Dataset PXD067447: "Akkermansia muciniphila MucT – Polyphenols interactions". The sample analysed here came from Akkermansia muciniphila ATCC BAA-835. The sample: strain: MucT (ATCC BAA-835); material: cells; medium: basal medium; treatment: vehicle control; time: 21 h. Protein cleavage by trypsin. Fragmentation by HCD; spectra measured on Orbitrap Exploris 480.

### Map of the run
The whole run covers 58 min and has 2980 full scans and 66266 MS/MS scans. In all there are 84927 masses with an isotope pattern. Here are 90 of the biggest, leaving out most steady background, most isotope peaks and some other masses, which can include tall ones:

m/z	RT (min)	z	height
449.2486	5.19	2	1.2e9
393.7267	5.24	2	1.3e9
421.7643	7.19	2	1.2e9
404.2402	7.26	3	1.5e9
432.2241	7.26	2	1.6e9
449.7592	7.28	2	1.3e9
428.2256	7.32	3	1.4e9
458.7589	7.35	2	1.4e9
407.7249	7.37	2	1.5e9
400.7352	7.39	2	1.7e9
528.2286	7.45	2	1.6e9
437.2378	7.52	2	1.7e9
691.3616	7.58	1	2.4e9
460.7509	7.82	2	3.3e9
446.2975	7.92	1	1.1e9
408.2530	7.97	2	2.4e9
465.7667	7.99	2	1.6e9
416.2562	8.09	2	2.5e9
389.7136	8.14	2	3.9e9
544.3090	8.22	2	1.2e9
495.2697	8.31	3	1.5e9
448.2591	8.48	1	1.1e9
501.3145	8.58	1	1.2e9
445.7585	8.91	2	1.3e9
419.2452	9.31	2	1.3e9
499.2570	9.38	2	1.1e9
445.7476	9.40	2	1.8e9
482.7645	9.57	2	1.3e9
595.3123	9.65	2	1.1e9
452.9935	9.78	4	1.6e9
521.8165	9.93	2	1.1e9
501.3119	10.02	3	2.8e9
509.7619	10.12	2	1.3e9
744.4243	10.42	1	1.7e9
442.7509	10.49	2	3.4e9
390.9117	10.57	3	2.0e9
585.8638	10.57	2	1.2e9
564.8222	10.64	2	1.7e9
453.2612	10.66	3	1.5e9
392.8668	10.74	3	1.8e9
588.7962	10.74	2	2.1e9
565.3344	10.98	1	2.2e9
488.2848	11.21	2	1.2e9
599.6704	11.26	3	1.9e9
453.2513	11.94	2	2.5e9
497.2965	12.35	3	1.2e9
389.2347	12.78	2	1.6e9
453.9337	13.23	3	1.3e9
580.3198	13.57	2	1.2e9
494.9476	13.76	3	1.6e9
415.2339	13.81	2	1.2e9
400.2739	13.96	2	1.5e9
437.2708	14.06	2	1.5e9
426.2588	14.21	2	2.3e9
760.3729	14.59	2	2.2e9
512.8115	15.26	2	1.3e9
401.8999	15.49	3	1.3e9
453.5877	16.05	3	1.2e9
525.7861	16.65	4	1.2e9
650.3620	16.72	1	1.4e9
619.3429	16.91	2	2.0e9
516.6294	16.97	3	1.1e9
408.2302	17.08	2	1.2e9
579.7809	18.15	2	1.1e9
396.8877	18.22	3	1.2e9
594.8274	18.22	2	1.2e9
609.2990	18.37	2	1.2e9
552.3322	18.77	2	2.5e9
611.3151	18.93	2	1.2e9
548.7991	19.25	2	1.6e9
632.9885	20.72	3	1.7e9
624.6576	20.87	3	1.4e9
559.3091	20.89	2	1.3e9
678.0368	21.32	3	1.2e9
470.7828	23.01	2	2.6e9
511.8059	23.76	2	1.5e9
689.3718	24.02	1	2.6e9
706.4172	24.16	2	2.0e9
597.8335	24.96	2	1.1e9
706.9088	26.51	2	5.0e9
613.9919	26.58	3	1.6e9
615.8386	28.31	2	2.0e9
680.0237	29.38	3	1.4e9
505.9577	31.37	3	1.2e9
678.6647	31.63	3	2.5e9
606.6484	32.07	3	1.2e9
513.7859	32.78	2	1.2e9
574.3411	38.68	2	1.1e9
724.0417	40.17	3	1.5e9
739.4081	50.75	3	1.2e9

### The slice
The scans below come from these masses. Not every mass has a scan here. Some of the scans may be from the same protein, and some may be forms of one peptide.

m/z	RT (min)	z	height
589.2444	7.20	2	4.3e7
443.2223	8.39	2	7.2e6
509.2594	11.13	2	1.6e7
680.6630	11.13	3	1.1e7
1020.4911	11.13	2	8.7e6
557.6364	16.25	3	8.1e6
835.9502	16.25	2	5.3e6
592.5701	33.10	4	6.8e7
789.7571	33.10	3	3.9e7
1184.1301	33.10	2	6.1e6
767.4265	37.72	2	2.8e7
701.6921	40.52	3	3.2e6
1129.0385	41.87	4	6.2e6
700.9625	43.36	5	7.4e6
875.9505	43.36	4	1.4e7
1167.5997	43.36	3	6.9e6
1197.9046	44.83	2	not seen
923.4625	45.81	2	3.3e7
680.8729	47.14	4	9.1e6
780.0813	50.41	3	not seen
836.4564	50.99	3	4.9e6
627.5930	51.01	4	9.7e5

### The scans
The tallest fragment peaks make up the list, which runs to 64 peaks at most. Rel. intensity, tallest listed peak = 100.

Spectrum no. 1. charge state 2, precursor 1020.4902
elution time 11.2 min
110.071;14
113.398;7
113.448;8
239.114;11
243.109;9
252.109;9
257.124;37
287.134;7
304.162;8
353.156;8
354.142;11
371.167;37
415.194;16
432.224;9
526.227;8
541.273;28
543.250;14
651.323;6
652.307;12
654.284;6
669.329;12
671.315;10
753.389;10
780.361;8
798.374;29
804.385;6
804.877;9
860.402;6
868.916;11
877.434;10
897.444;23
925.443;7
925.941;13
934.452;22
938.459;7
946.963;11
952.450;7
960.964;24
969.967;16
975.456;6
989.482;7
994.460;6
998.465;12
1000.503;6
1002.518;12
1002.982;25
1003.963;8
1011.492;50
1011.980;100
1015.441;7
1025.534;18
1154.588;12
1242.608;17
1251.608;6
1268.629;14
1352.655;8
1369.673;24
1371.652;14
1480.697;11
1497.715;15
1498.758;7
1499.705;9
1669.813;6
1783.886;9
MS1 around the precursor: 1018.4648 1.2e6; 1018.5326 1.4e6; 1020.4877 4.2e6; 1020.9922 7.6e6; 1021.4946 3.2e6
What it could be: {"TANQQQTNEKVEQGINHT": "99%"}
Explained peaks:
110.071;14 (imm H)
113.398;7 (unassigned)
113.448;8 (unassigned)
239.114;11 (y2-H2O)
243.109;9 (NQ internal)
252.109;9 (NH internal)
257.124;37 (y2)
287.134;7 (b3)
304.162;8 (unassigned)
353.156;8 (y3-H2O)
354.142;11 (y3-NH3)
371.167;37 (y3)
415.194;16 (b4)
432.224;9 (unassigned)
526.227;8 (b5-NH3)
541.273;28 (y5)
543.250;14 (b5)
651.323;6 (y6-H2O)
652.307;12 (y6-NH3)
654.284;6 (b6-NH3)
669.329;12 (y6)
671.315;10 (b6)
753.389;10 (unassigned)
780.361;8 (y7-H2O)
798.374;29 (y7)
804.385;6 (y14-H2O(2+))
804.877;9 (y14-NH3(2+))
860.402;6 (unassigned)
868.916;11 (y15-NH3(2+))
877.434;10 (y15(2+))
897.444;23 (y8)
925.443;7 (y16-H2O(2+))
925.941;13 (y16-NH3(2+))
934.452;22 (y16(2+))
938.459;7 (unassigned)
946.963;11 (unassigned)
952.450;7 (b17-NH3(2+))
960.964;24 (b17(2+))
969.967;16 (y17(2+))
975.456;6 (unassigned)
989.482;7 (unassigned)
994.460;6 (unassigned)
998.465;12 (unassigned)
1000.503;6 (unassigned)
1002.518;12 (unassigned)
1002.982;25 (unassigned)
1003.963;8 (unassigned)
1011.492;50 (parent-H2O(2+))
1011.980;100 (parent-NH3(2+))
1015.441;7 (b9)
1025.534;18 (y9)
1154.588;12 (y10)
1242.608;17 (b11)
1251.608;6 (y11-NH3)
1268.629;14 (y11)
1352.655;8 (y12-NH3)
1369.673;24 (y12)
1371.652;14 (b12)
1480.697;11 (y13-NH3)
1497.715;15 (y13)
1498.758;7 (unassigned)
1499.705;9 (b13)
1669.813;6 (b15)
1783.886;9 (unassigned)

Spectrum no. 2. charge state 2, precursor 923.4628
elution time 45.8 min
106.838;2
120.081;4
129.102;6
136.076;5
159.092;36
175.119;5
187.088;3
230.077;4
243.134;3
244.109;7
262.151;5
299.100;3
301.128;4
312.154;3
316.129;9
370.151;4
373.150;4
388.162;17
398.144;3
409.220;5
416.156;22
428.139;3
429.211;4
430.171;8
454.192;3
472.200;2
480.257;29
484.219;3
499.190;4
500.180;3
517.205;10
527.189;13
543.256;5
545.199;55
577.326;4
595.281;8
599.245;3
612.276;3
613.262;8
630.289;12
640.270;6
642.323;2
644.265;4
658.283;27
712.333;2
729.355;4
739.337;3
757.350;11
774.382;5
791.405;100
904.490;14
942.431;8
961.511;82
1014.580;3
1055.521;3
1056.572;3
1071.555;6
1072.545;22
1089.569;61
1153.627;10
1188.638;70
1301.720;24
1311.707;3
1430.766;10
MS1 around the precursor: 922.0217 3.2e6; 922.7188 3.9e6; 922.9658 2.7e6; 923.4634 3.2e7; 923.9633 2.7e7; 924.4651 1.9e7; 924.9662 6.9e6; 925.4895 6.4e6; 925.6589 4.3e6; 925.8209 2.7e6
What it could be: {"DGGWEIVQGLPVDAFSR": "99%"}
Explained peaks:
106.838;2 (unassigned)
120.081;4 (imm F)
129.102;6 (unassigned)
136.076;5 (unassigned)
159.092;36 (imm W)
175.119;5 (y1)
187.088;3 (unassigned)
230.077;4 (b3)
243.134;3 (EI internal)
244.109;7 (GW internal)
262.151;5 (y2)
299.100;3 (unassigned)
301.128;4 (GGW internal)
312.154;3 (PVD internal)
316.129;9 (WE internal)
370.151;4 (unassigned)
373.150;4 (GWE internal)
388.162;17 (a4)
398.144;3 (b4-H2O)
409.220;5 (y3)
416.156;22 (b4)
428.139;3 (unassigned)
429.211;4 (WEI internal)
430.171;8 (GGWE internal)
454.192;3 (unassigned)
472.200;2 (unassigned)
480.257;29 (y4)
484.219;3 (unassigned)
499.190;4 (unassigned)
500.180;3 (unassigned)
517.205;10 (a5)
527.189;13 (b5-H2O)
543.256;5 (unassigned)
545.199;55 (b5)
577.326;4 (unassigned)
595.281;8 (y5)
599.245;3 (unassigned)
612.276;3 (unassigned)
613.262;8 (unassigned)
630.289;12 (a6)
640.270;6 (b6-H2O)
642.323;2 (unassigned)
644.265;4 (unassigned)
658.283;27 (b6)
712.333;2 (unassigned)
729.355;4 (a7)
739.337;3 (b7-H2O)
757.350;11 (b7)
774.382;5 (y7-NH3)
791.405;100 (y7)
904.490;14 (y8)
942.431;8 (b9)
961.511;82 (y9)
1014.580;3 (unassigned)
1055.521;3 (b10)
1056.572;3 (unassigned)
1071.555;6 (y10-H2O)
1072.545;22 (y10-NH3)
1089.569;61 (y10)
1153.627;10 (unassigned)
1188.638;70 (y11)
1301.720;24 (y12)
1311.707;3 (unassigned)
1430.766;10 (y13)

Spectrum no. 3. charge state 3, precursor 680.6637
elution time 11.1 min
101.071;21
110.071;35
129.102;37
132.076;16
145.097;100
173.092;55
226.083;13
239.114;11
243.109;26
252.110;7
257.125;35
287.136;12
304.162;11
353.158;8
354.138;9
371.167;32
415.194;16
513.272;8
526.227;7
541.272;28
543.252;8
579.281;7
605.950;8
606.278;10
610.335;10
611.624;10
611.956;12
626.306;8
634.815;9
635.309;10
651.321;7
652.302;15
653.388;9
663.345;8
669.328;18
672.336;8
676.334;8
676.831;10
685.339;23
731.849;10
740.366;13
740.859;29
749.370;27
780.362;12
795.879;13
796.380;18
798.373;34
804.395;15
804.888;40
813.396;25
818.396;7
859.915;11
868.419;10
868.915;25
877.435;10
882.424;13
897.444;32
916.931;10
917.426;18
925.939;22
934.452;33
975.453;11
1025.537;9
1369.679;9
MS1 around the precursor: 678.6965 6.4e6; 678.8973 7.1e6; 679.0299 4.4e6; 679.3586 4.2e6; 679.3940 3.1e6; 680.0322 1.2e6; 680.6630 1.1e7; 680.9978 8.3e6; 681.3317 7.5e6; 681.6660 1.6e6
Same neutral mass as scan 1, in a different charge state and at about the same time. The peaks in common include that scan's y5, y6, y7, y8, y9, y12, y15(2+) and y16(2+).
What it could be: {"TANQQQTNEKVEQGINHT": "99%"}
Explained peaks:
101.071;21 (imm Q)
110.071;35 (imm H)
129.102;37 (unassigned)
132.076;16 (unassigned)
145.097;100 (a2)
173.092;55 (b2)
226.083;13 (unassigned)
239.114;11 (y2-H2O)
243.109;26 (NQ internal)
252.110;7 (NH internal)
257.125;35 (y2)
287.136;12 (b3)
304.162;11 (unassigned)
353.158;8 (y3-H2O)
354.138;9 (y3-NH3)
371.167;32 (y3)
415.194;16 (b4)
513.272;8 (y9(2+))
526.227;7 (b5-NH3)
541.272;28 (y5)
543.252;8 (b5)
579.281;7 (unassigned)
605.950;8 (unassigned)
606.278;10 (unassigned)
610.335;10 (unassigned)
611.624;10 (unassigned)
611.956;12 (unassigned)
626.306;8 (y11-NH3(2+))
634.815;9 (y11(2+))
635.309;10 (unassigned)
651.321;7 (y6-H2O)
652.302;15 (y6-NH3)
653.388;9 (unassigned)
663.345;8 (unassigned)
669.328;18 (y6)
672.336;8 (unassigned)
676.334;8 (y12-H2O(2+))
676.831;10 (y12-NH3(2+))
685.339;23 (y12(2+))
731.849;10 (unassigned)
740.366;13 (y13-H2O(2+))
740.859;29 (y13-NH3(2+))
749.370;27 (y13(2+))
780.362;12 (y7-H2O)
795.879;13 (unassigned)
796.380;18 (unassigned)
798.373;34 (y7)
804.395;15 (y14-H2O(2+))
804.888;40 (y14-NH3(2+))
813.396;25 (y14(2+))
818.396;7 (unassigned)
859.915;11 (unassigned)
868.419;10 (y15-H2O(2+))
868.915;25 (y15-NH3(2+))
877.435;10 (y15(2+))
882.424;13 (unassigned)
897.444;32 (y8)
916.931;10 (unassigned)
917.426;18 (unassigned)
925.939;22 (y16-NH3(2+))
934.452;33 (y16(2+))
975.453;11 (unassigned)
1025.537;9 (y9)
1369.679;9 (y12)

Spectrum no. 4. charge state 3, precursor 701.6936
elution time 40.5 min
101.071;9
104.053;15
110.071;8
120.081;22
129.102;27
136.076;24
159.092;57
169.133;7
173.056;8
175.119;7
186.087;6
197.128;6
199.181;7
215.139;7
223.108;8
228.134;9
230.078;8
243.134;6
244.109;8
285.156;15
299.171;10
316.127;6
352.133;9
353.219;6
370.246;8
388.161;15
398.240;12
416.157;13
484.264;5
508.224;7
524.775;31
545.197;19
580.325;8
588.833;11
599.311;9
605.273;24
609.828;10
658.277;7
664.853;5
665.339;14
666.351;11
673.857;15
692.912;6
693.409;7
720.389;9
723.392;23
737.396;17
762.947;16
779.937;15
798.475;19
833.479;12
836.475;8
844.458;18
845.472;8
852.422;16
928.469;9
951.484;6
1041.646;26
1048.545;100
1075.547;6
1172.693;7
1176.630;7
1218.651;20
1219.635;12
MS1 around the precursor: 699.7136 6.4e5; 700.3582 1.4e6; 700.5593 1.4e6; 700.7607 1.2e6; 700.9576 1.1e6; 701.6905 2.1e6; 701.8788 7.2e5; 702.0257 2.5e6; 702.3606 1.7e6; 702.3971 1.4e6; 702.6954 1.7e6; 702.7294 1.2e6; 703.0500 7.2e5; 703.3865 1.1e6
Against scan 2, the neutral mass is about 257.15 Da heavier. Shared peaks include scan 2's b3, b4, b5 and b6. Moved by the same mass: that scan's y4 to 737.396 (y6 here), y5 to 852.422 (y7 here), y7 to 1048.545 (y9 here), y9 to 1218.651 (y11 here).
What it could be: {"DGGWEIVQGLPVDAFSREK": "90%"}
Explained peaks:
101.071;9 (imm Q)
104.053;15 (unassigned)
110.071;8 (unassigned)
120.081;22 (imm F)
129.102;27 (y1-H2O)
136.076;24 (unassigned)
159.092;57 (imm W)
169.133;7 (PV-CO internal)
173.056;8 (b2)
175.119;7 (unassigned)
186.087;6 (QG internal)
197.128;6 (PV internal)
199.181;7 (unassigned)
215.139;7 (EI-CO internal)
223.108;8 (unassigned)
228.134;9 (VQ internal)
230.078;8 (b3)
243.134;6 (EI internal)
244.109;8 (GW internal)
285.156;15 (VQG internal)
299.171;10 (QGL internal)
316.127;6 (WE internal)
352.133;9 (unassigned)
353.219;6 (unassigned)
370.246;8 (unassigned)
388.161;15 (a4)
398.240;12 (IVQG internal)
416.157;13 (b4)
484.264;5 (unassigned)
508.224;7 (unassigned)
524.775;31 (y9(2+))
545.197;19 (b5)
580.325;8 (unassigned)
588.833;11 (unassigned)
599.311;9 (unassigned)
605.273;24 (unassigned)
609.828;10 (y11(2+))
658.277;7 (b6)
664.853;5 (y12-H2O(2+))
665.339;14 (y12-NH3(2+))
666.351;11 (y5)
673.857;15 (y12(2+))
692.912;6 (unassigned)
693.409;7 (unassigned)
720.389;9 (unassigned)
723.392;23 (y13(2+))
737.396;17 (y6)
762.947;16 (unassigned)
779.937;15 (y14(2+))
798.475;19 (unassigned)
833.479;12 (unassigned)
836.475;8 (unassigned)
844.458;18 (y15(2+))
845.472;8 (unassigned)
852.422;16 (y7)
928.469;9 (unassigned)
951.484;6 (y8)
1041.646;26 (unassigned)
1048.545;100 (y9)
1075.547;6 (unassigned)
1172.693;7 (unassigned)
1176.630;7 (unassigned)
1218.651;20 (y11)
1219.635;12 (unassigned)

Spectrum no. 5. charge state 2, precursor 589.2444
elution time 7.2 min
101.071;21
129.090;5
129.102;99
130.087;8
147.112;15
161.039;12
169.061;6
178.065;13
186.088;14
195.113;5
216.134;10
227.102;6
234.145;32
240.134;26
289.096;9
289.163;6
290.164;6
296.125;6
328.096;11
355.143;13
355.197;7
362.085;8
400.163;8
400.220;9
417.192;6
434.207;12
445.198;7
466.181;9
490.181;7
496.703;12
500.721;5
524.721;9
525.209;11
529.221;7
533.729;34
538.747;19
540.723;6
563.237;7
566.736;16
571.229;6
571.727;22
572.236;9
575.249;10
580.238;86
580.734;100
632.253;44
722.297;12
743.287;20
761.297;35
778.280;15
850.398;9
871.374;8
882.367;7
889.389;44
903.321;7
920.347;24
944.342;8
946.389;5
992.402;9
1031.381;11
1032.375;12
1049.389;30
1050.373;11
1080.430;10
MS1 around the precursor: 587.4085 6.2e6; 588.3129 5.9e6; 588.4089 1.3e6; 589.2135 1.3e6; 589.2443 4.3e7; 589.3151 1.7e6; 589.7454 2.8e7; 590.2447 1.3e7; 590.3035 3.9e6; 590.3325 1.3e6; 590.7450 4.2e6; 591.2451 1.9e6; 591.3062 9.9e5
What it could be: not identified

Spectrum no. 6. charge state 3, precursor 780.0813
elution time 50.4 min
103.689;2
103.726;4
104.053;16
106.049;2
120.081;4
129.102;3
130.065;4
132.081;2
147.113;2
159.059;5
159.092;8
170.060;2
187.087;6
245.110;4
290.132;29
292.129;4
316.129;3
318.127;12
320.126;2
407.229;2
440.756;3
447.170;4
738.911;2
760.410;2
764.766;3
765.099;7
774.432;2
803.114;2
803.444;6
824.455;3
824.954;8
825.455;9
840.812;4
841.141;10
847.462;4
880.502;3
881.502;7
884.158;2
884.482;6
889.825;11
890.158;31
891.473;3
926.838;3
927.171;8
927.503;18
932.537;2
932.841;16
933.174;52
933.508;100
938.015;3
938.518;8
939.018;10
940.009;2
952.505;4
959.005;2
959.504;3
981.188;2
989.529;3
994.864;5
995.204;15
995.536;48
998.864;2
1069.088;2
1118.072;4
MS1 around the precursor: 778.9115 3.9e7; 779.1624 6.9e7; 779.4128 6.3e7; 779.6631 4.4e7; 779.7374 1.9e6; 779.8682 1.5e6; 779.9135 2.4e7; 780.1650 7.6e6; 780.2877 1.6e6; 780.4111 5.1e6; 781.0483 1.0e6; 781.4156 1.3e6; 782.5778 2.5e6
What it could be: none found

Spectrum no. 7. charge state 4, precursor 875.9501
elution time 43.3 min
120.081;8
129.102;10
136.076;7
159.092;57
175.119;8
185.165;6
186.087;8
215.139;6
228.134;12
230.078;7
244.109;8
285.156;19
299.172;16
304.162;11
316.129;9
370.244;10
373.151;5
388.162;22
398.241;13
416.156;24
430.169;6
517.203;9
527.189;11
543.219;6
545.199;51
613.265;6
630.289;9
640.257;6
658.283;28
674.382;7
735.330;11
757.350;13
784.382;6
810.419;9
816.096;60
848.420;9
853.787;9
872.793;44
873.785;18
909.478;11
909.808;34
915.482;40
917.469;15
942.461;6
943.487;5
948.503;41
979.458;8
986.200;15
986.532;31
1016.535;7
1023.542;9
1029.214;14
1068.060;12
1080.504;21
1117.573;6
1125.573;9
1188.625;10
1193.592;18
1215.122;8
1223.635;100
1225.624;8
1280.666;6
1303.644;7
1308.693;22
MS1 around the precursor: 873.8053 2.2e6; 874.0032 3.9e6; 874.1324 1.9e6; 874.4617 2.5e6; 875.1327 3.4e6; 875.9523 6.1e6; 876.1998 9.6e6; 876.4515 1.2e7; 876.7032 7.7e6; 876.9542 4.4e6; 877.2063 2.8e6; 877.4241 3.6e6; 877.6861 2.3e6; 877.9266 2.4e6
Against scan 4, this peptide measures about 1397.71 Da heavier. Recurring here: scan 4's b3, b4, b5 and b6. Shifted by that mass, divided by the ion's charge: that scan's y9(2+) to 1223.635 (y21(2+) here), y11(2+) to 1308.693 (y23(2+) here).
What it could be: {"DGGWEIVQGLPVDAFSREKIDATVNELKEER": "99%"}
Explained peaks:
120.081;8 (imm F)
129.102;10 (unassigned)
136.076;7 (unassigned)
159.092;57 (imm W)
175.119;8 (y1)
185.165;6 (unassigned)
186.087;8 (unassigned)
215.139;6 (unassigned)
228.134;12 (VQ internal)
230.078;7 (b3)
244.109;8 (GW internal)
285.156;19 (VQG internal)
299.172;16 (QGL internal)
304.162;11 (y2)
316.129;9 (WE internal)
370.244;10 (unassigned)
373.151;5 (GWE internal)
388.162;22 (a4)
398.241;13 (IVQG internal)
416.156;24 (b4)
430.169;6 (GGWE internal)
517.203;9 (a5)
527.189;11 (b5-H2O)
543.219;6 (unassigned)
545.199;51 (b5)
613.265;6 (unassigned)
630.289;9 (a6)
640.257;6 (unassigned)
658.283;28 (b6)
674.382;7 (y5)
735.330;11 (unassigned)
757.350;13 (b7)
784.382;6 (unassigned)
810.419;9 (unassigned)
816.096;60 (y21(3+))
848.420;9 (unassigned)
853.787;9 (y22(3+))
872.793;44 (y23(3+))
873.785;18 (unassigned)
909.478;11 (unassigned)
909.808;34 (unassigned)
915.482;40 (y15(2+))
917.469;15 (y7)
942.461;6 (unassigned)
943.487;5 (unassigned)
948.503;41 (y25(3+))
979.458;8 (unassigned)
986.200;15 (y26(3+))
986.532;31 (y26(3+) M+1)
1016.535;7 (y8)
1023.542;9 (b28(3+))
1029.214;14 (y27(3+))
1068.060;12 (y18(2+))
1080.504;21 (unassigned)
1117.573;6 (y9)
1125.573;9 (y19(2+))
1188.625;10 (y10)
1193.592;18 (unassigned)
1215.122;8 (y21-NH3(2+))
1223.635;100 (y21(2+))
1225.624;8 (unassigned)
1280.666;6 (unassigned)
1303.644;7 (y11)
1308.693;22 (y23(2+))
Apparently also in the isolation window: AGGPNYLTMLGSWEEK (2+, m/z 876.92): b3 186.087, y6 735.330, y7 848.420, y8 979.458, y9 1080.504, y10 1193.592

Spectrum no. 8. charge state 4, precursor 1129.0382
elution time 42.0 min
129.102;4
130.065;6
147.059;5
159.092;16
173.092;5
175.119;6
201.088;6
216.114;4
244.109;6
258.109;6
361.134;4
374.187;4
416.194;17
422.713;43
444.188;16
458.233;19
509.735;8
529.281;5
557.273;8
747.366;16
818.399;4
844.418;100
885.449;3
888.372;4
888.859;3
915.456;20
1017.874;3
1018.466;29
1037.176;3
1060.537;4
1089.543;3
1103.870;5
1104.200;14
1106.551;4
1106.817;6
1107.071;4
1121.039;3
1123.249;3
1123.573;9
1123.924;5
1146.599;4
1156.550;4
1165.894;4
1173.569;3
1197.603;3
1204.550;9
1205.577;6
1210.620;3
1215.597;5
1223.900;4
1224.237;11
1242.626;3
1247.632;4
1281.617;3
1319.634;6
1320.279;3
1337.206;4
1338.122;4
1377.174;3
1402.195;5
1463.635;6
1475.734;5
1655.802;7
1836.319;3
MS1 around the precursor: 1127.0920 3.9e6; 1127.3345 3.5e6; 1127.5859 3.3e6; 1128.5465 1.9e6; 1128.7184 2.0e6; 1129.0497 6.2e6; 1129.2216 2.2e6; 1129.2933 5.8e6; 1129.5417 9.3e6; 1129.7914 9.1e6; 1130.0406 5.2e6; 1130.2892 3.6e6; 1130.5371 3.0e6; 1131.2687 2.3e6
What it could be: unknown

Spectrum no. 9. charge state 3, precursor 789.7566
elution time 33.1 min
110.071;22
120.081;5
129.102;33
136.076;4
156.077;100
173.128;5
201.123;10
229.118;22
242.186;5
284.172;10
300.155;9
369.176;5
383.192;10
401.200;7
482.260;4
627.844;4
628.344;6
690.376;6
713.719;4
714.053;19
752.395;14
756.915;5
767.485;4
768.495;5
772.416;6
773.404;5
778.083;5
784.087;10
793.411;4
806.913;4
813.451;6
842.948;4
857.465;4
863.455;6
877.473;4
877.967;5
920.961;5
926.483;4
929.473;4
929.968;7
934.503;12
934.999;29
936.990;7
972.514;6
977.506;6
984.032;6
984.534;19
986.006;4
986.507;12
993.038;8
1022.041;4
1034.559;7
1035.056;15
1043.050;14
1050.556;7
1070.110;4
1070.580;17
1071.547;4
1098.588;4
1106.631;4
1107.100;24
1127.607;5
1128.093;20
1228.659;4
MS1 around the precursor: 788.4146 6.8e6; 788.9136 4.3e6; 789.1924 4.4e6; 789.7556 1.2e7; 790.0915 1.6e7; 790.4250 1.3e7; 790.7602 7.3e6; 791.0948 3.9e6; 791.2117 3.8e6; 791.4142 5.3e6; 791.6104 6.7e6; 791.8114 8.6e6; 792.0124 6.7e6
What it could be: {"IDATVNELKEERDAVSSLLKH": "99%"}
Explained peaks:
110.071;22 (imm H)
120.081;5 (unassigned)
129.102;33 (unassigned)
136.076;4 (unassigned)
156.077;100 (y1)
173.128;5 (unassigned)
201.123;10 (a2)
229.118;22 (b2)
242.186;5 (LK internal)
284.172;10 (y2)
300.155;9 (b3)
369.176;5 (unassigned)
383.192;10 (b4-H2O)
401.200;7 (b4)
482.260;4 (b5-H2O)
627.844;4 (y11(2+))
628.344;6 (y11(2+) M+1)
690.376;6 (unassigned)
713.719;4 (y19(3+))
714.053;19 (unassigned)
752.395;14 (unassigned)
756.915;5 (unassigned)
767.485;4 (unassigned)
768.495;5 (unassigned)
772.416;6 (unassigned)
773.404;5 (unassigned)
778.083;5 (unassigned)
784.087;10 (parent-NH3(3+))
793.411;4 (unassigned)
806.913;4 (unassigned)
813.451;6 (unassigned)
842.948;4 (unassigned)
857.465;4 (unassigned)
863.455;6 (unassigned)
877.473;4 (y15(2+))
877.967;5 (y15(2+) M+1)
920.961;5 (b17-NH3(2+))
926.483;4 (unassigned)
929.473;4 (b17(2+))
929.968;7 (b17(2+) M+1)
934.503;12 (y16(2+))
934.999;29 (unassigned)
936.990;7 (unassigned)
972.514;6 (unassigned)
977.506;6 (b18-NH3(2+))
984.032;6 (y17(2+))
984.534;19 (b9)
986.006;4 (b18(2+))
986.507;12 (unassigned)
993.038;8 (unassigned)
1022.041;4 (unassigned)
1034.559;7 (y18(2+))
1035.056;15 (y18(2+) M+1)
1043.050;14 (unassigned)
1050.556;7 (unassigned)
1070.110;4 (unassigned)
1070.580;17 (unassigned)
1071.547;4 (unassigned)
1098.588;4 (unassigned)
1106.631;4 (unassigned)
1107.100;24 (unassigned)
1127.607;5 (unassigned)
1128.093;20 (unassigned)
1228.659;4 (unassigned)

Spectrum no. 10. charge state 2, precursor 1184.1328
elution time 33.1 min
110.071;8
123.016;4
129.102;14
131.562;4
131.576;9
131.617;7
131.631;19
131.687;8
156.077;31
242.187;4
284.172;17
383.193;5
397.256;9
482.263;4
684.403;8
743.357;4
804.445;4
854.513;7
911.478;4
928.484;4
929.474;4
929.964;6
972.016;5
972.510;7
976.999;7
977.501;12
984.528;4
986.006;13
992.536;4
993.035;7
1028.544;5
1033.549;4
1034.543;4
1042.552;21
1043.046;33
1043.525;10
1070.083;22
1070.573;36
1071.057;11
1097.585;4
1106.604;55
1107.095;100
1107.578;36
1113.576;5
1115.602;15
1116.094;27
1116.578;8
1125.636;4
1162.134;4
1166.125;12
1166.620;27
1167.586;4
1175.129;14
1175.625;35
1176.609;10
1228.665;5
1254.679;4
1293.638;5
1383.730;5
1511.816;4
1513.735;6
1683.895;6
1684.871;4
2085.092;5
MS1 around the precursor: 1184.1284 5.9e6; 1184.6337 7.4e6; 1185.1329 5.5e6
Same neutral mass as scan 9, in a different charge state and at about the same time. Shared peaks include that scan's b9, b17(2+), b18(2+), y1, y2 and y18(2+).
What it could be: {"IDATVNELKEERDAVSSLLKH": "99%"}
Explained peaks:
110.071;8 (imm H)
123.016;4 (unassigned)
129.102;14 (unassigned)
131.562;4 (unassigned)
131.576;9 (unassigned)
131.617;7 (unassigned)
131.631;19 (unassigned)
131.687;8 (unassigned)
156.077;31 (y1)
242.187;4 (LK internal)
284.172;17 (y2)
383.193;5 (b4-H2O)
397.256;9 (y3)
482.263;4 (b5-H2O)
684.403;8 (y6)
743.357;4 (b7)
804.445;4 (y14-NH3(2+))
854.513;7 (y8)
911.478;4 (unassigned)
928.484;4 (unassigned)
929.474;4 (b17(2+))
929.964;6 (unassigned)
972.016;5 (unassigned)
972.510;7 (unassigned)
976.999;7 (b18-H2O(2+))
977.501;12 (b18-NH3(2+))
984.528;4 (b9)
986.006;13 (b18(2+))
992.536;4 (unassigned)
993.035;7 (unassigned)
1028.544;5 (unassigned)
1033.549;4 (b19-H2O(2+))
1034.543;4 (y18(2+))
1042.552;21 (b19(2+))
1043.046;33 (b19(2+) M+1)
1043.525;10 (unassigned)
1070.083;22 (y19(2+))
1070.573;36 (unassigned)
1071.057;11 (unassigned)
1097.585;4 (b20-H2O(2+))
1106.604;55 (b20(2+))
1107.095;100 (unassigned)
1107.578;36 (unassigned)
1113.576;5 (b10)
1115.602;15 (unassigned)
1116.094;27 (unassigned)
1116.578;8 (unassigned)
1125.636;4 (y10)
1162.134;4 (unassigned)
1166.125;12 (unassigned)
1166.620;27 (unassigned)
1167.586;4 (unassigned)
1175.129;14 (parent-H2O(2+))
1175.625;35 (parent-NH3(2+))
1176.609;10 (unassigned)
1228.665;5 (unassigned)
1254.679;4 (y11)
1293.638;5 (unassigned)
1383.730;5 (y12)
1511.816;4 (y13)
1513.735;6 (b13)
1683.895;6 (unassigned)
1684.871;4 (unassigned)
2085.092;5 (unassigned)

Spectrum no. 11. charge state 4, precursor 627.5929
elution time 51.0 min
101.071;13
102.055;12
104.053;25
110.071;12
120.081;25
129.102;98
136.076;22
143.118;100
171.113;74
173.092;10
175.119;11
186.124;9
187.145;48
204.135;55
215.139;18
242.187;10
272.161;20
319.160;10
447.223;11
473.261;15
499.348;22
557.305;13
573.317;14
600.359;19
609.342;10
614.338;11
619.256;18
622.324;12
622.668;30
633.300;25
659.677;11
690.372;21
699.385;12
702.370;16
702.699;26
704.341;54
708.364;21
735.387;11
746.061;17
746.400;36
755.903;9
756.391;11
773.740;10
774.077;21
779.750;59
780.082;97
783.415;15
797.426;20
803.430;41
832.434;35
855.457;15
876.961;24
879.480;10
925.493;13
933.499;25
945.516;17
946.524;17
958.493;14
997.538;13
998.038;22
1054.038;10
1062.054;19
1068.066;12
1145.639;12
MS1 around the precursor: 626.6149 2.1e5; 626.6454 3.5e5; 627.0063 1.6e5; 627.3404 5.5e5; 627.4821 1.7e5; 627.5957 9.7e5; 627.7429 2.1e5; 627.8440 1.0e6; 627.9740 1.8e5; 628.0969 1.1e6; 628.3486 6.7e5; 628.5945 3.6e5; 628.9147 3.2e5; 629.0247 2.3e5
What it could be: {"VATLEQLNKMYASLLKAWQDGK": "99%"}
Explained peaks:
101.071;13 (imm Q)
102.055;12 (imm E)
104.053;25 (imm M)
110.071;12 (unassigned)
120.081;25 (unassigned)
129.102;98 (y1-H2O)
136.076;22 (imm Y)
143.118;100 (a2)
171.113;74 (b2)
173.092;10 (AT internal)
175.119;11 (unassigned)
186.124;9 (y2-H2O)
187.145;48 (TL-CO internal)
204.135;55 (y2)
215.139;18 (TL internal)
242.187;10 (LK internal)
272.161;20 (b3)
319.160;10 (y3)
447.223;11 (y4)
473.261;15 (y8(2+))
499.348;22 (unassigned)
557.305;13 (unassigned)
573.317;14 (y10(2+))
600.359;19 (unassigned)
609.342;10 (unassigned)
614.338;11 (unassigned)
619.256;18 (unassigned)
622.324;12 (unassigned)
622.668;30 (y16(3+))
633.300;25 (y5)
659.677;11 (unassigned)
690.372;21 (y12(2+))
699.385;12 (unassigned)
702.370;16 (unassigned)
702.699;26 (unassigned)
704.341;54 (y6)
708.364;21 (y18(3+))
735.387;11 (unassigned)
746.061;17 (y19(3+))
746.400;36 (y19(3+) M+1)
755.903;9 (unassigned)
756.391;11 (unassigned)
773.740;10 (unassigned)
774.077;21 (unassigned)
779.750;59 (y20(3+))
780.082;97 (y20(3+) M+1)
783.415;15 (unassigned)
797.426;20 (unassigned)
803.430;41 (y21(3+))
832.434;35 (y7)
855.457;15 (unassigned)
876.961;24 (y15(2+))
879.480;10 (unassigned)
925.493;13 (unassigned)
933.499;25 (y16(2+))
945.516;17 (y8)
946.524;17 (y8 M+1)
958.493;14 (unassigned)
997.538;13 (y17(2+))
998.038;22 (y17(2+) M+1)
1054.038;10 (unassigned)
1062.054;19 (y18(2+))
1068.066;12 (unassigned)
1145.639;12 (y10)

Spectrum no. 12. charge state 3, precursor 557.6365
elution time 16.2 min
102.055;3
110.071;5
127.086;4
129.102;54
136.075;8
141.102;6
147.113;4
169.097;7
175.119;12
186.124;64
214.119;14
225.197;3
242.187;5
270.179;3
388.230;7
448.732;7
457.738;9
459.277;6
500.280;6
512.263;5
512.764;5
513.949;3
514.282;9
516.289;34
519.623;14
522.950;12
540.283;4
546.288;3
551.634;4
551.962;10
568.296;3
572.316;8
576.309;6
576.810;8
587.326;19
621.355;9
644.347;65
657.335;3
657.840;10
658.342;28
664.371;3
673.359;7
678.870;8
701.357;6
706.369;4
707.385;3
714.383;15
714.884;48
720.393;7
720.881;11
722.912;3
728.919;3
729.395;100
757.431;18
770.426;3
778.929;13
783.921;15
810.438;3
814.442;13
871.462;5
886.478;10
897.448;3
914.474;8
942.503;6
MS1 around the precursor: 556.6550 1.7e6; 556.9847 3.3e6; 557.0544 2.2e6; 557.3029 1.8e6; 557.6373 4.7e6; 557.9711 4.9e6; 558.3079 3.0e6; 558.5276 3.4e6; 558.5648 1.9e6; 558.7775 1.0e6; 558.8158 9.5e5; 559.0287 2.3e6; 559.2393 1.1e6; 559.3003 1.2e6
What it could be: {"NVTDRAKELGAGAVNR": "99%"}
Explained peaks:
102.055;3 (imm E)
110.071;5 (unassigned)
127.086;4 (unassigned)
129.102;54 (unassigned)
136.075;8 (unassigned)
141.102;6 (unassigned)
147.113;4 (unassigned)
169.097;7 (unassigned)
175.119;12 (y1)
186.124;64 (a2)
214.119;14 (b2)
225.197;3 (unassigned)
242.187;5 (unassigned)
270.179;3 (unassigned)
388.230;7 (y3)
448.732;7 (b8-H2O(2+))
457.738;9 (b8(2+))
459.277;6 (unassigned)
500.280;6 (unassigned)
512.263;5 (unassigned)
512.764;5 (unassigned)
513.949;3 (unassigned)
514.282;9 (b9(2+))
516.289;34 (y5)
519.623;14 (y15(3+))
522.950;12 (unassigned)
540.283;4 (unassigned)
546.288;3 (unassigned)
551.634;4 (parent-H2O(3+))
551.962;10 (parent-NH3(3+))
568.296;3 (unassigned)
572.316;8 (unassigned)
576.309;6 (unassigned)
576.810;8 (unassigned)
587.326;19 (y6)
621.355;9 (y12(2+))
644.347;65 (y7)
657.335;3 (b6)
657.840;10 (unassigned)
658.342;28 (unassigned)
664.371;3 (unassigned)
673.359;7 (unassigned)
678.870;8 (y13(2+))
701.357;6 (unassigned)
706.369;4 (unassigned)
707.385;3 (unassigned)
714.383;15 (unassigned)
714.884;48 (unassigned)
720.393;7 (y14-H2O(2+))
720.881;11 (y14-NH3(2+))
722.912;3 (unassigned)
728.919;3 (unassigned)
729.395;100 (y14(2+))
757.431;18 (y8)
770.426;3 (unassigned)
778.929;13 (y15(2+))
783.921;15 (unassigned)
810.438;3 (unassigned)
814.442;13 (unassigned)
871.462;5 (unassigned)
886.478;10 (y9)
897.448;3 (b8-NH3)
914.474;8 (b8)
942.503;6 (unassigned)

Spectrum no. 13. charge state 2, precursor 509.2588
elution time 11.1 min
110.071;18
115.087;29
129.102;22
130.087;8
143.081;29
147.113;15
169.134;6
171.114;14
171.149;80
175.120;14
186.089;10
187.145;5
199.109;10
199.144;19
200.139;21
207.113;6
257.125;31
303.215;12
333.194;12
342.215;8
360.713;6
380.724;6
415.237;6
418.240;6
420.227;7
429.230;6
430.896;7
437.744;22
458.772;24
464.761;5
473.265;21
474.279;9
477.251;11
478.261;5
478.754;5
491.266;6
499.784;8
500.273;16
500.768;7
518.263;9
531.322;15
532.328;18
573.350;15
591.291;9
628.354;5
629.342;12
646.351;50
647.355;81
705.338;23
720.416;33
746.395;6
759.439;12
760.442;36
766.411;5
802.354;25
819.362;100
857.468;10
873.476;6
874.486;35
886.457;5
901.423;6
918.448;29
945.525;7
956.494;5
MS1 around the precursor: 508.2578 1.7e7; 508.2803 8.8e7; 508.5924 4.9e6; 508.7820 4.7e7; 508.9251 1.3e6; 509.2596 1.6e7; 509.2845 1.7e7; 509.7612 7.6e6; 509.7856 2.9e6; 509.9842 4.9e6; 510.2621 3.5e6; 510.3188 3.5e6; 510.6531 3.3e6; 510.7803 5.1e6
What it could be: {"VVNNNGSWK": "99%"}
Explained peaks:
110.071;18 (unassigned)
115.087;29 (unassigned)
129.102;22 (y1-H2O)
130.087;8 (y1-NH3)
143.081;29 (unassigned)
147.113;15 (y1)
169.134;6 (unassigned)
171.114;14 (unassigned)
171.149;80 (a2)
175.120;14 (unassigned)
186.089;10 (unassigned)
187.145;5 (unassigned)
199.109;10 (unassigned)
199.144;19 (b2)
200.139;21 (unassigned)
207.113;6 (unassigned)
257.125;31 (unassigned)
303.215;12 (unassigned)
333.194;12 (y2)
342.215;8 (unassigned)
360.713;6 (unassigned)
380.724;6 (unassigned)
415.237;6 (unassigned)
418.240;6 (unassigned)
420.227;7 (y3)
429.230;6 (unassigned)
430.896;7 (unassigned)
437.744;22 (unassigned)
458.772;24 (unassigned)
464.761;5 (unassigned)
473.265;21 (unassigned)
474.279;9 (unassigned)
477.251;11 (y4)
478.261;5 (unassigned)
478.754;5 (unassigned)
491.266;6 (unassigned)
499.784;8 (unassigned)
500.273;16 (unassigned)
500.768;7 (unassigned)
518.263;9 (unassigned)
531.322;15 (unassigned)
532.328;18 (unassigned)
573.350;15 (unassigned)
591.291;9 (y5)
628.354;5 (unassigned)
629.342;12 (unassigned)
646.351;50 (unassigned)
647.355;81 (unassigned)
705.338;23 (y6)
720.416;33 (unassigned)
746.395;6 (unassigned)
759.439;12 (unassigned)
760.442;36 (unassigned)
766.411;5 (unassigned)
802.354;25 (y7-NH3)
819.362;100 (unassigned)
857.468;10 (unassigned)
873.476;6 (unassigned)
874.486;35 (unassigned)
886.457;5 (unassigned)
901.423;6 (y8-NH3)
918.448;29 (y8)
945.525;7 (unassigned)
956.494;5 (unassigned)
Apparently also in the isolation window: AANIDLDRK (2+, m/z 508.28): b2 143.081, b3 257.125, y2 303.215, y3 418.240, y5 646.351, y6 759.439

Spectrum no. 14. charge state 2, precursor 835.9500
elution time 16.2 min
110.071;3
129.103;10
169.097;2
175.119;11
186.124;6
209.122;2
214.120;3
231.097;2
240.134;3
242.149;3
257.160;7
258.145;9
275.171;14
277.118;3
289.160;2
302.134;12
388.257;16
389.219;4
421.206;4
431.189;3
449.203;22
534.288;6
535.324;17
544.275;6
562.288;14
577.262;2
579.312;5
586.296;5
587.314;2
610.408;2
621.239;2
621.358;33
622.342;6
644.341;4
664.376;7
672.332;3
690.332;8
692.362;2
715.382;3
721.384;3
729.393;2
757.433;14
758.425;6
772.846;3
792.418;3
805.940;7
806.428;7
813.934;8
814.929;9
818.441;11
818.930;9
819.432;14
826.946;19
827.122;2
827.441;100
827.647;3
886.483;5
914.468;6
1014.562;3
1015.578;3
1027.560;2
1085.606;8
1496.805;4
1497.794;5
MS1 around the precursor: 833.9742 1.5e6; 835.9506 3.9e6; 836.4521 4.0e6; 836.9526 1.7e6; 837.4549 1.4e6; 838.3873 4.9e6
Same neutral mass as scan 12, in a different charge state and at about the same time. Shared peaks include that scan's b2, b8, y1, y7, y8, y9, y12(2+) and y14(2+).
What it could be: {"NVTDRAKELGAGAVNR": "99%"}
Explained peaks:
110.071;3 (unassigned)
129.103;10 (unassigned)
169.097;2 (unassigned)
175.119;11 (y1)
186.124;6 (a2)
209.122;2 (unassigned)
214.120;3 (b2)
231.097;2 (unassigned)
240.134;3 (KE-H2O internal)
242.149;3 (LGA internal)
257.160;7 (unassigned)
258.145;9 (KE internal)
275.171;14 (unassigned)
277.118;3 (unassigned)
289.160;2 (y2)
302.134;12 (unassigned)
388.257;16 (unassigned)
389.219;4 (unassigned)
421.206;4 (unassigned)
431.189;3 (unassigned)
449.203;22 (unassigned)
534.288;6 (unassigned)
535.324;17 (unassigned)
544.275;6 (unassigned)
562.288;14 (unassigned)
577.262;2 (unassigned)
579.312;5 (unassigned)
586.296;5 (b5)
587.314;2 (unassigned)
610.408;2 (unassigned)
621.239;2 (unassigned)
621.358;33 (y12(2+))
622.342;6 (unassigned)
644.341;4 (y7)
664.376;7 (unassigned)
672.332;3 (unassigned)
690.332;8 (unassigned)
692.362;2 (unassigned)
715.382;3 (unassigned)
721.384;3 (unassigned)
729.393;2 (y14(2+))
757.433;14 (y8)
758.425;6 (unassigned)
772.846;3 (unassigned)
792.418;3 (unassigned)
805.940;7 (unassigned)
806.428;7 (unassigned)
813.934;8 (unassigned)
814.929;9 (unassigned)
818.441;11 (unassigned)
818.930;9 (unassigned)
819.432;14 (unassigned)
826.946;19 (parent-H2O(2+))
827.122;2 (unassigned)
827.441;100 (parent-NH3(2+))
827.647;3 (unassigned)
886.483;5 (y9)
914.468;6 (b8)
1014.562;3 (y10)
1015.578;3 (unassigned)
1027.560;2 (b9)
1085.606;8 (y11)
1496.805;4 (b15)
1497.794;5 (unassigned)

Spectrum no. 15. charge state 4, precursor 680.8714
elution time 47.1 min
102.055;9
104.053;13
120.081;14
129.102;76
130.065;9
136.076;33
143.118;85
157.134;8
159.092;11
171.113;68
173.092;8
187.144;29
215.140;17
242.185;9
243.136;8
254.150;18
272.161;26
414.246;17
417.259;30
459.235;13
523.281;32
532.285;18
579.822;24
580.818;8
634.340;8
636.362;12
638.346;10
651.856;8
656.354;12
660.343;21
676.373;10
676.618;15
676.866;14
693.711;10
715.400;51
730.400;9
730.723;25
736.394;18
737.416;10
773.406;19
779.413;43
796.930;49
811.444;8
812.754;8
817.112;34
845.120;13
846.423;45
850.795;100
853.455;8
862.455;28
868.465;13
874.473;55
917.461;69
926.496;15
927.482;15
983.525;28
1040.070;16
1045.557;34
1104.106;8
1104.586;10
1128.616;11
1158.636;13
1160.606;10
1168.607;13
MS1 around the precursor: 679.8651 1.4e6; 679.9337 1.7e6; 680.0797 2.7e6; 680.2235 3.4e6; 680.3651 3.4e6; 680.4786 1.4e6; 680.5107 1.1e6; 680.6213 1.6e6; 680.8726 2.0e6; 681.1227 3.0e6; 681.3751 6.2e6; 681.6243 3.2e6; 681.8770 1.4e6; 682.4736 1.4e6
Against scan 11, this peptide measures about 213.11 Da heavier. The peaks in common include scan 11's b2 and b3. Moved by the same mass: that scan's y2 to 417.259 (y4 here), y3 to 532.285 (y5 here), y4 to 660.343 (y6 here), y5 to 846.423 (y7 here), y6 to 917.461 (y8 here).
What it could be: {"VATLEQLNKMYASLLKAWQDGKGR": "99%"}
Explained peaks:
102.055;9 (imm E)
104.053;13 (imm M)
120.081;14 (unassigned)
129.102;76 (unassigned)
130.065;9 (unassigned)
136.076;33 (imm Y)
143.118;85 (a2)
157.134;8 (unassigned)
159.092;11 (imm W)
171.113;68 (b2)
173.092;8 (AT internal)
187.144;29 (TL-CO internal)
215.140;17 (TL internal)
242.185;9 (LK internal)
243.136;8 (LE internal)
254.150;18 (b3-H2O)
272.161;26 (b3)
414.246;17 (unassigned)
417.259;30 (y4)
459.235;13 (y8(2+))
523.281;32 (y9(2+))
532.285;18 (y5)
579.822;24 (y10(2+))
580.818;8 (unassigned)
634.340;8 (unassigned)
636.362;12 (y11(2+))
638.346;10 (y22(4+))
651.856;8 (unassigned)
656.354;12 (unassigned)
660.343;21 (y6)
676.373;10 (parent-H2O(4+))
676.618;15 (parent-NH3(4+))
676.866;14 (parent-NH3(4+) M+1)
693.711;10 (y18(3+))
715.400;51 (y13(2+))
730.400;9 (b19(3+))
730.723;25 (unassigned)
736.394;18 (y19(3+))
737.416;10 (b7-H2O)
773.406;19 (b14-NH3(2+))
779.413;43 (y20(3+))
796.930;49 (y14(2+))
811.444;8 (unassigned)
812.754;8 (unassigned)
817.112;34 (y21(3+))
845.120;13 (unassigned)
846.423;45 (y7)
850.795;100 (y22(3+))
853.455;8 (y15-H2O(2+))
862.455;28 (y15(2+))
868.465;13 (unassigned)
874.473;55 (y23(3+))
917.461;69 (y8)
926.496;15 (y16(2+))
927.482;15 (unassigned)
983.525;28 (y17(2+))
1040.070;16 (y18(2+))
1045.557;34 (y9)
1104.106;8 (y19(2+))
1104.586;10 (unassigned)
1128.616;11 (b10)
1158.636;13 (y10)
1160.606;10 (unassigned)
1168.607;13 (y20(2+))

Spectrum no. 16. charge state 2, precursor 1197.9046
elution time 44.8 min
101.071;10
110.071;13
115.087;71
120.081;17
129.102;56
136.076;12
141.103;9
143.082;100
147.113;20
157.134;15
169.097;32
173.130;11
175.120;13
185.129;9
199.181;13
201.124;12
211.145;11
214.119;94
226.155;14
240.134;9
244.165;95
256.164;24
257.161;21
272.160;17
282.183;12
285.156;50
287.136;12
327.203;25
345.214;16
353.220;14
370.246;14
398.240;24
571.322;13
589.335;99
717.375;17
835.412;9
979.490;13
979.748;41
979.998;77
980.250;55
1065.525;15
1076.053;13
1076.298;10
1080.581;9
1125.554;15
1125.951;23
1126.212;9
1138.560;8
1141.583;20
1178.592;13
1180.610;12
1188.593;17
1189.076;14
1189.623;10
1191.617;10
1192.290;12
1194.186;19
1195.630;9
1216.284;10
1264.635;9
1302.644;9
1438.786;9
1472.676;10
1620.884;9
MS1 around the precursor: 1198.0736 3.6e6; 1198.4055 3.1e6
What it could be: unidentified

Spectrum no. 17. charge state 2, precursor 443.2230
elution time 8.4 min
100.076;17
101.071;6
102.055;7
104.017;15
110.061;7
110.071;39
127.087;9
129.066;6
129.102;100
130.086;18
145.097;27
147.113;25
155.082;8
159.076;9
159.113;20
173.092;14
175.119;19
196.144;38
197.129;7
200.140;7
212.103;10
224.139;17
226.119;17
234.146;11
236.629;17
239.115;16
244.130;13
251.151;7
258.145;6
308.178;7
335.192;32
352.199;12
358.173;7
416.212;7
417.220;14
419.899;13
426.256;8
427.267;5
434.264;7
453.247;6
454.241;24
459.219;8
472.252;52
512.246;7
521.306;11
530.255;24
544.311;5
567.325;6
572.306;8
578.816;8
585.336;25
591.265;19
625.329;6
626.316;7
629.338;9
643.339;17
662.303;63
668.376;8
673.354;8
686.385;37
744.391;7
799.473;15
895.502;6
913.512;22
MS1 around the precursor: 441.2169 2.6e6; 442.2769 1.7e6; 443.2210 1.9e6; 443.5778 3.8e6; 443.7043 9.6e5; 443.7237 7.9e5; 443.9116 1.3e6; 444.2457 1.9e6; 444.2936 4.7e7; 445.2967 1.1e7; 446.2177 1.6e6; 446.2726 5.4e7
What it could be: no peptide assigned
Seems to contain ions of: ATDKNITIHTSK (3+, m/z 443.58): y1 147.113, b2 173.092, y2 234.146, y3 335.192, b4 416.212, y4 472.252, b5 530.255, y5 585.336, b6 643.339, y6 686.385, b7 744.391, y8 913.512

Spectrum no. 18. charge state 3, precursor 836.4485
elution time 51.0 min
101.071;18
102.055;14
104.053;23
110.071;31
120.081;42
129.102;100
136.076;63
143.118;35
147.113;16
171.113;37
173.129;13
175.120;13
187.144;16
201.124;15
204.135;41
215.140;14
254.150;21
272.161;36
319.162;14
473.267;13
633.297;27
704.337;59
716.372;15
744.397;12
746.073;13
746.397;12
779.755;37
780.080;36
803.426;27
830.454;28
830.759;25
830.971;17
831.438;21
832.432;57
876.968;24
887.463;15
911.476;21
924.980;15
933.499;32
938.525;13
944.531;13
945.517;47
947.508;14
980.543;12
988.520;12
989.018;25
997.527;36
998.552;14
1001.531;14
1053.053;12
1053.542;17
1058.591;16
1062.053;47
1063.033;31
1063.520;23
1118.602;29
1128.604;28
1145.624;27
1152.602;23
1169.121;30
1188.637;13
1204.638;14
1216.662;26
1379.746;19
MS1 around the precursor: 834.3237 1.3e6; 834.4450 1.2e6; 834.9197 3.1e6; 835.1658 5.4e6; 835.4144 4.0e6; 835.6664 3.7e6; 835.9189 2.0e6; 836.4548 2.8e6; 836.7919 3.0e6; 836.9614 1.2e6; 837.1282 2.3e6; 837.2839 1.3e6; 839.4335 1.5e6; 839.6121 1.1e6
Same neutral mass as scan 11, in a different charge state and at about the same time. Recurring here: scan 11's y8, y8(2+), y10, y15(2+), y16(2+), y17(2+), y18(2+) and y21(3+).
What it could be: {"VATLEQLNKMYASLLKAWQDGK": "99%"}
Explained peaks:
101.071;18 (imm Q)
102.055;14 (imm E)
104.053;23 (imm M)
110.071;31 (unassigned)
120.081;42 (unassigned)
129.102;100 (y1-H2O)
136.076;63 (imm Y)
143.118;35 (a2)
147.113;16 (y1)
171.113;37 (b2)
173.129;13 (SL-CO internal)
175.120;13 (unassigned)
187.144;16 (TL-CO internal)
201.124;15 (SL internal)
204.135;41 (y2)
215.140;14 (TL internal)
254.150;21 (b3-H2O)
272.161;36 (b3)
319.162;14 (y3)
473.267;13 (y8(2+))
633.297;27 (y5)
704.337;59 (y6)
716.372;15 (b13-H2O(2+))
744.397;12 (unassigned)
746.073;13 (unassigned)
746.397;12 (unassigned)
779.755;37 (unassigned)
780.080;36 (unassigned)
803.426;27 (y21(3+))
830.454;28 (parent-H2O(3+))
830.759;25 (parent-NH3(3+))
830.971;17 (unassigned)
831.438;21 (unassigned)
832.432;57 (y7)
876.968;24 (y15(2+))
887.463;15 (unassigned)
911.476;21 (unassigned)
924.980;15 (y16-NH3(2+))
933.499;32 (y16(2+))
938.525;13 (unassigned)
944.531;13 (unassigned)
945.517;47 (y8)
947.508;14 (unassigned)
980.543;12 (b9-NH3)
988.520;12 (y17-H2O(2+))
989.018;25 (y17-NH3(2+))
997.527;36 (y17(2+))
998.552;14 (unassigned)
1001.531;14 (unassigned)
1053.053;12 (y18-H2O(2+))
1053.542;17 (y18-NH3(2+))
1058.591;16 (y9)
1062.053;47 (y18(2+))
1063.033;31 (unassigned)
1063.520;23 (unassigned)
1118.602;29 (y19(2+))
1128.604;28 (b10)
1145.624;27 (y10)
1152.602;23 (b20(2+))
1169.121;30 (y20(2+))
1188.637;13 (unassigned)
1204.638;14 (y21(2+))
1216.662;26 (y11)
1379.746;19 (y12)

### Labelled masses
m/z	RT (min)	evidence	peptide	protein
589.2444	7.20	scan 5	not assigned	-
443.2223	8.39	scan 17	not assigned	-
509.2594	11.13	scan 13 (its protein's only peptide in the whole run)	VVNNNGSWK	Uncharacterized protein (B2UQC4) (rests on one peptide)
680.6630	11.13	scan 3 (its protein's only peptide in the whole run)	TANQQQTNEKVEQGINHT	Uncharacterized protein (B2UKR4) (rests on one peptide)
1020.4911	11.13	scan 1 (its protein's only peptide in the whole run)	TANQQQTNEKVEQGINHT	Uncharacterized protein (B2UKR4) (rests on one peptide)
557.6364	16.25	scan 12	NVTDRAKELGAGAVNR	Uncharacterized protein (B2UP62)
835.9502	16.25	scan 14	NVTDRAKELGAGAVNR	Uncharacterized protein (B2UP62)
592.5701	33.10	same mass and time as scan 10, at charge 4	IDATVNELKEERDAVSSLLKH	mdh
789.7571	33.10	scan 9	IDATVNELKEERDAVSSLLKH	mdh
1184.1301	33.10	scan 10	IDATVNELKEERDAVSSLLKH	mdh
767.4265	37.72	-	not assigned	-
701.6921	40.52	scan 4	DGGWEIVQGLPVDAFSREK	mdh
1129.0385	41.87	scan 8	not assigned	-
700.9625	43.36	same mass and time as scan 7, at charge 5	DGGWEIVQGLPVDAFSREKIDATVNELKEER	mdh
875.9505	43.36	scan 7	DGGWEIVQGLPVDAFSREKIDATVNELKEER	mdh
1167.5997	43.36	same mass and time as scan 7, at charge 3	DGGWEIVQGLPVDAFSREKIDATVNELKEER	mdh
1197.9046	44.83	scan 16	not assigned	-
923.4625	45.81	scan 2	DGGWEIVQGLPVDAFSR	mdh
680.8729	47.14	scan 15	VATLEQLNKMYASLLKAWQDGKGR	Uncharacterized protein (B2UP62)
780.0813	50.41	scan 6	not assigned	-
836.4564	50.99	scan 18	VATLEQLNKMYASLLKAWQDGK	Uncharacterized protein (B2UP62)
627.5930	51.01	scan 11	VATLEQLNKMYASLLKAWQDGK	Uncharacterized protein (B2UP62)

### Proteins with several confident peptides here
- Scans 2, 4, 7, 9 and 10: 4 peptides of Malate dehydrogenase (mdh, B2UKY5). These scans cover residues 290-329 of its 329 residues.
- Scans 11, 12, 14, 15 and 18: 3 peptides of Uncharacterized protein (Amuc_2023, B2UP62). These scans cover residues 105-120 and 146-169 of its 173 residues.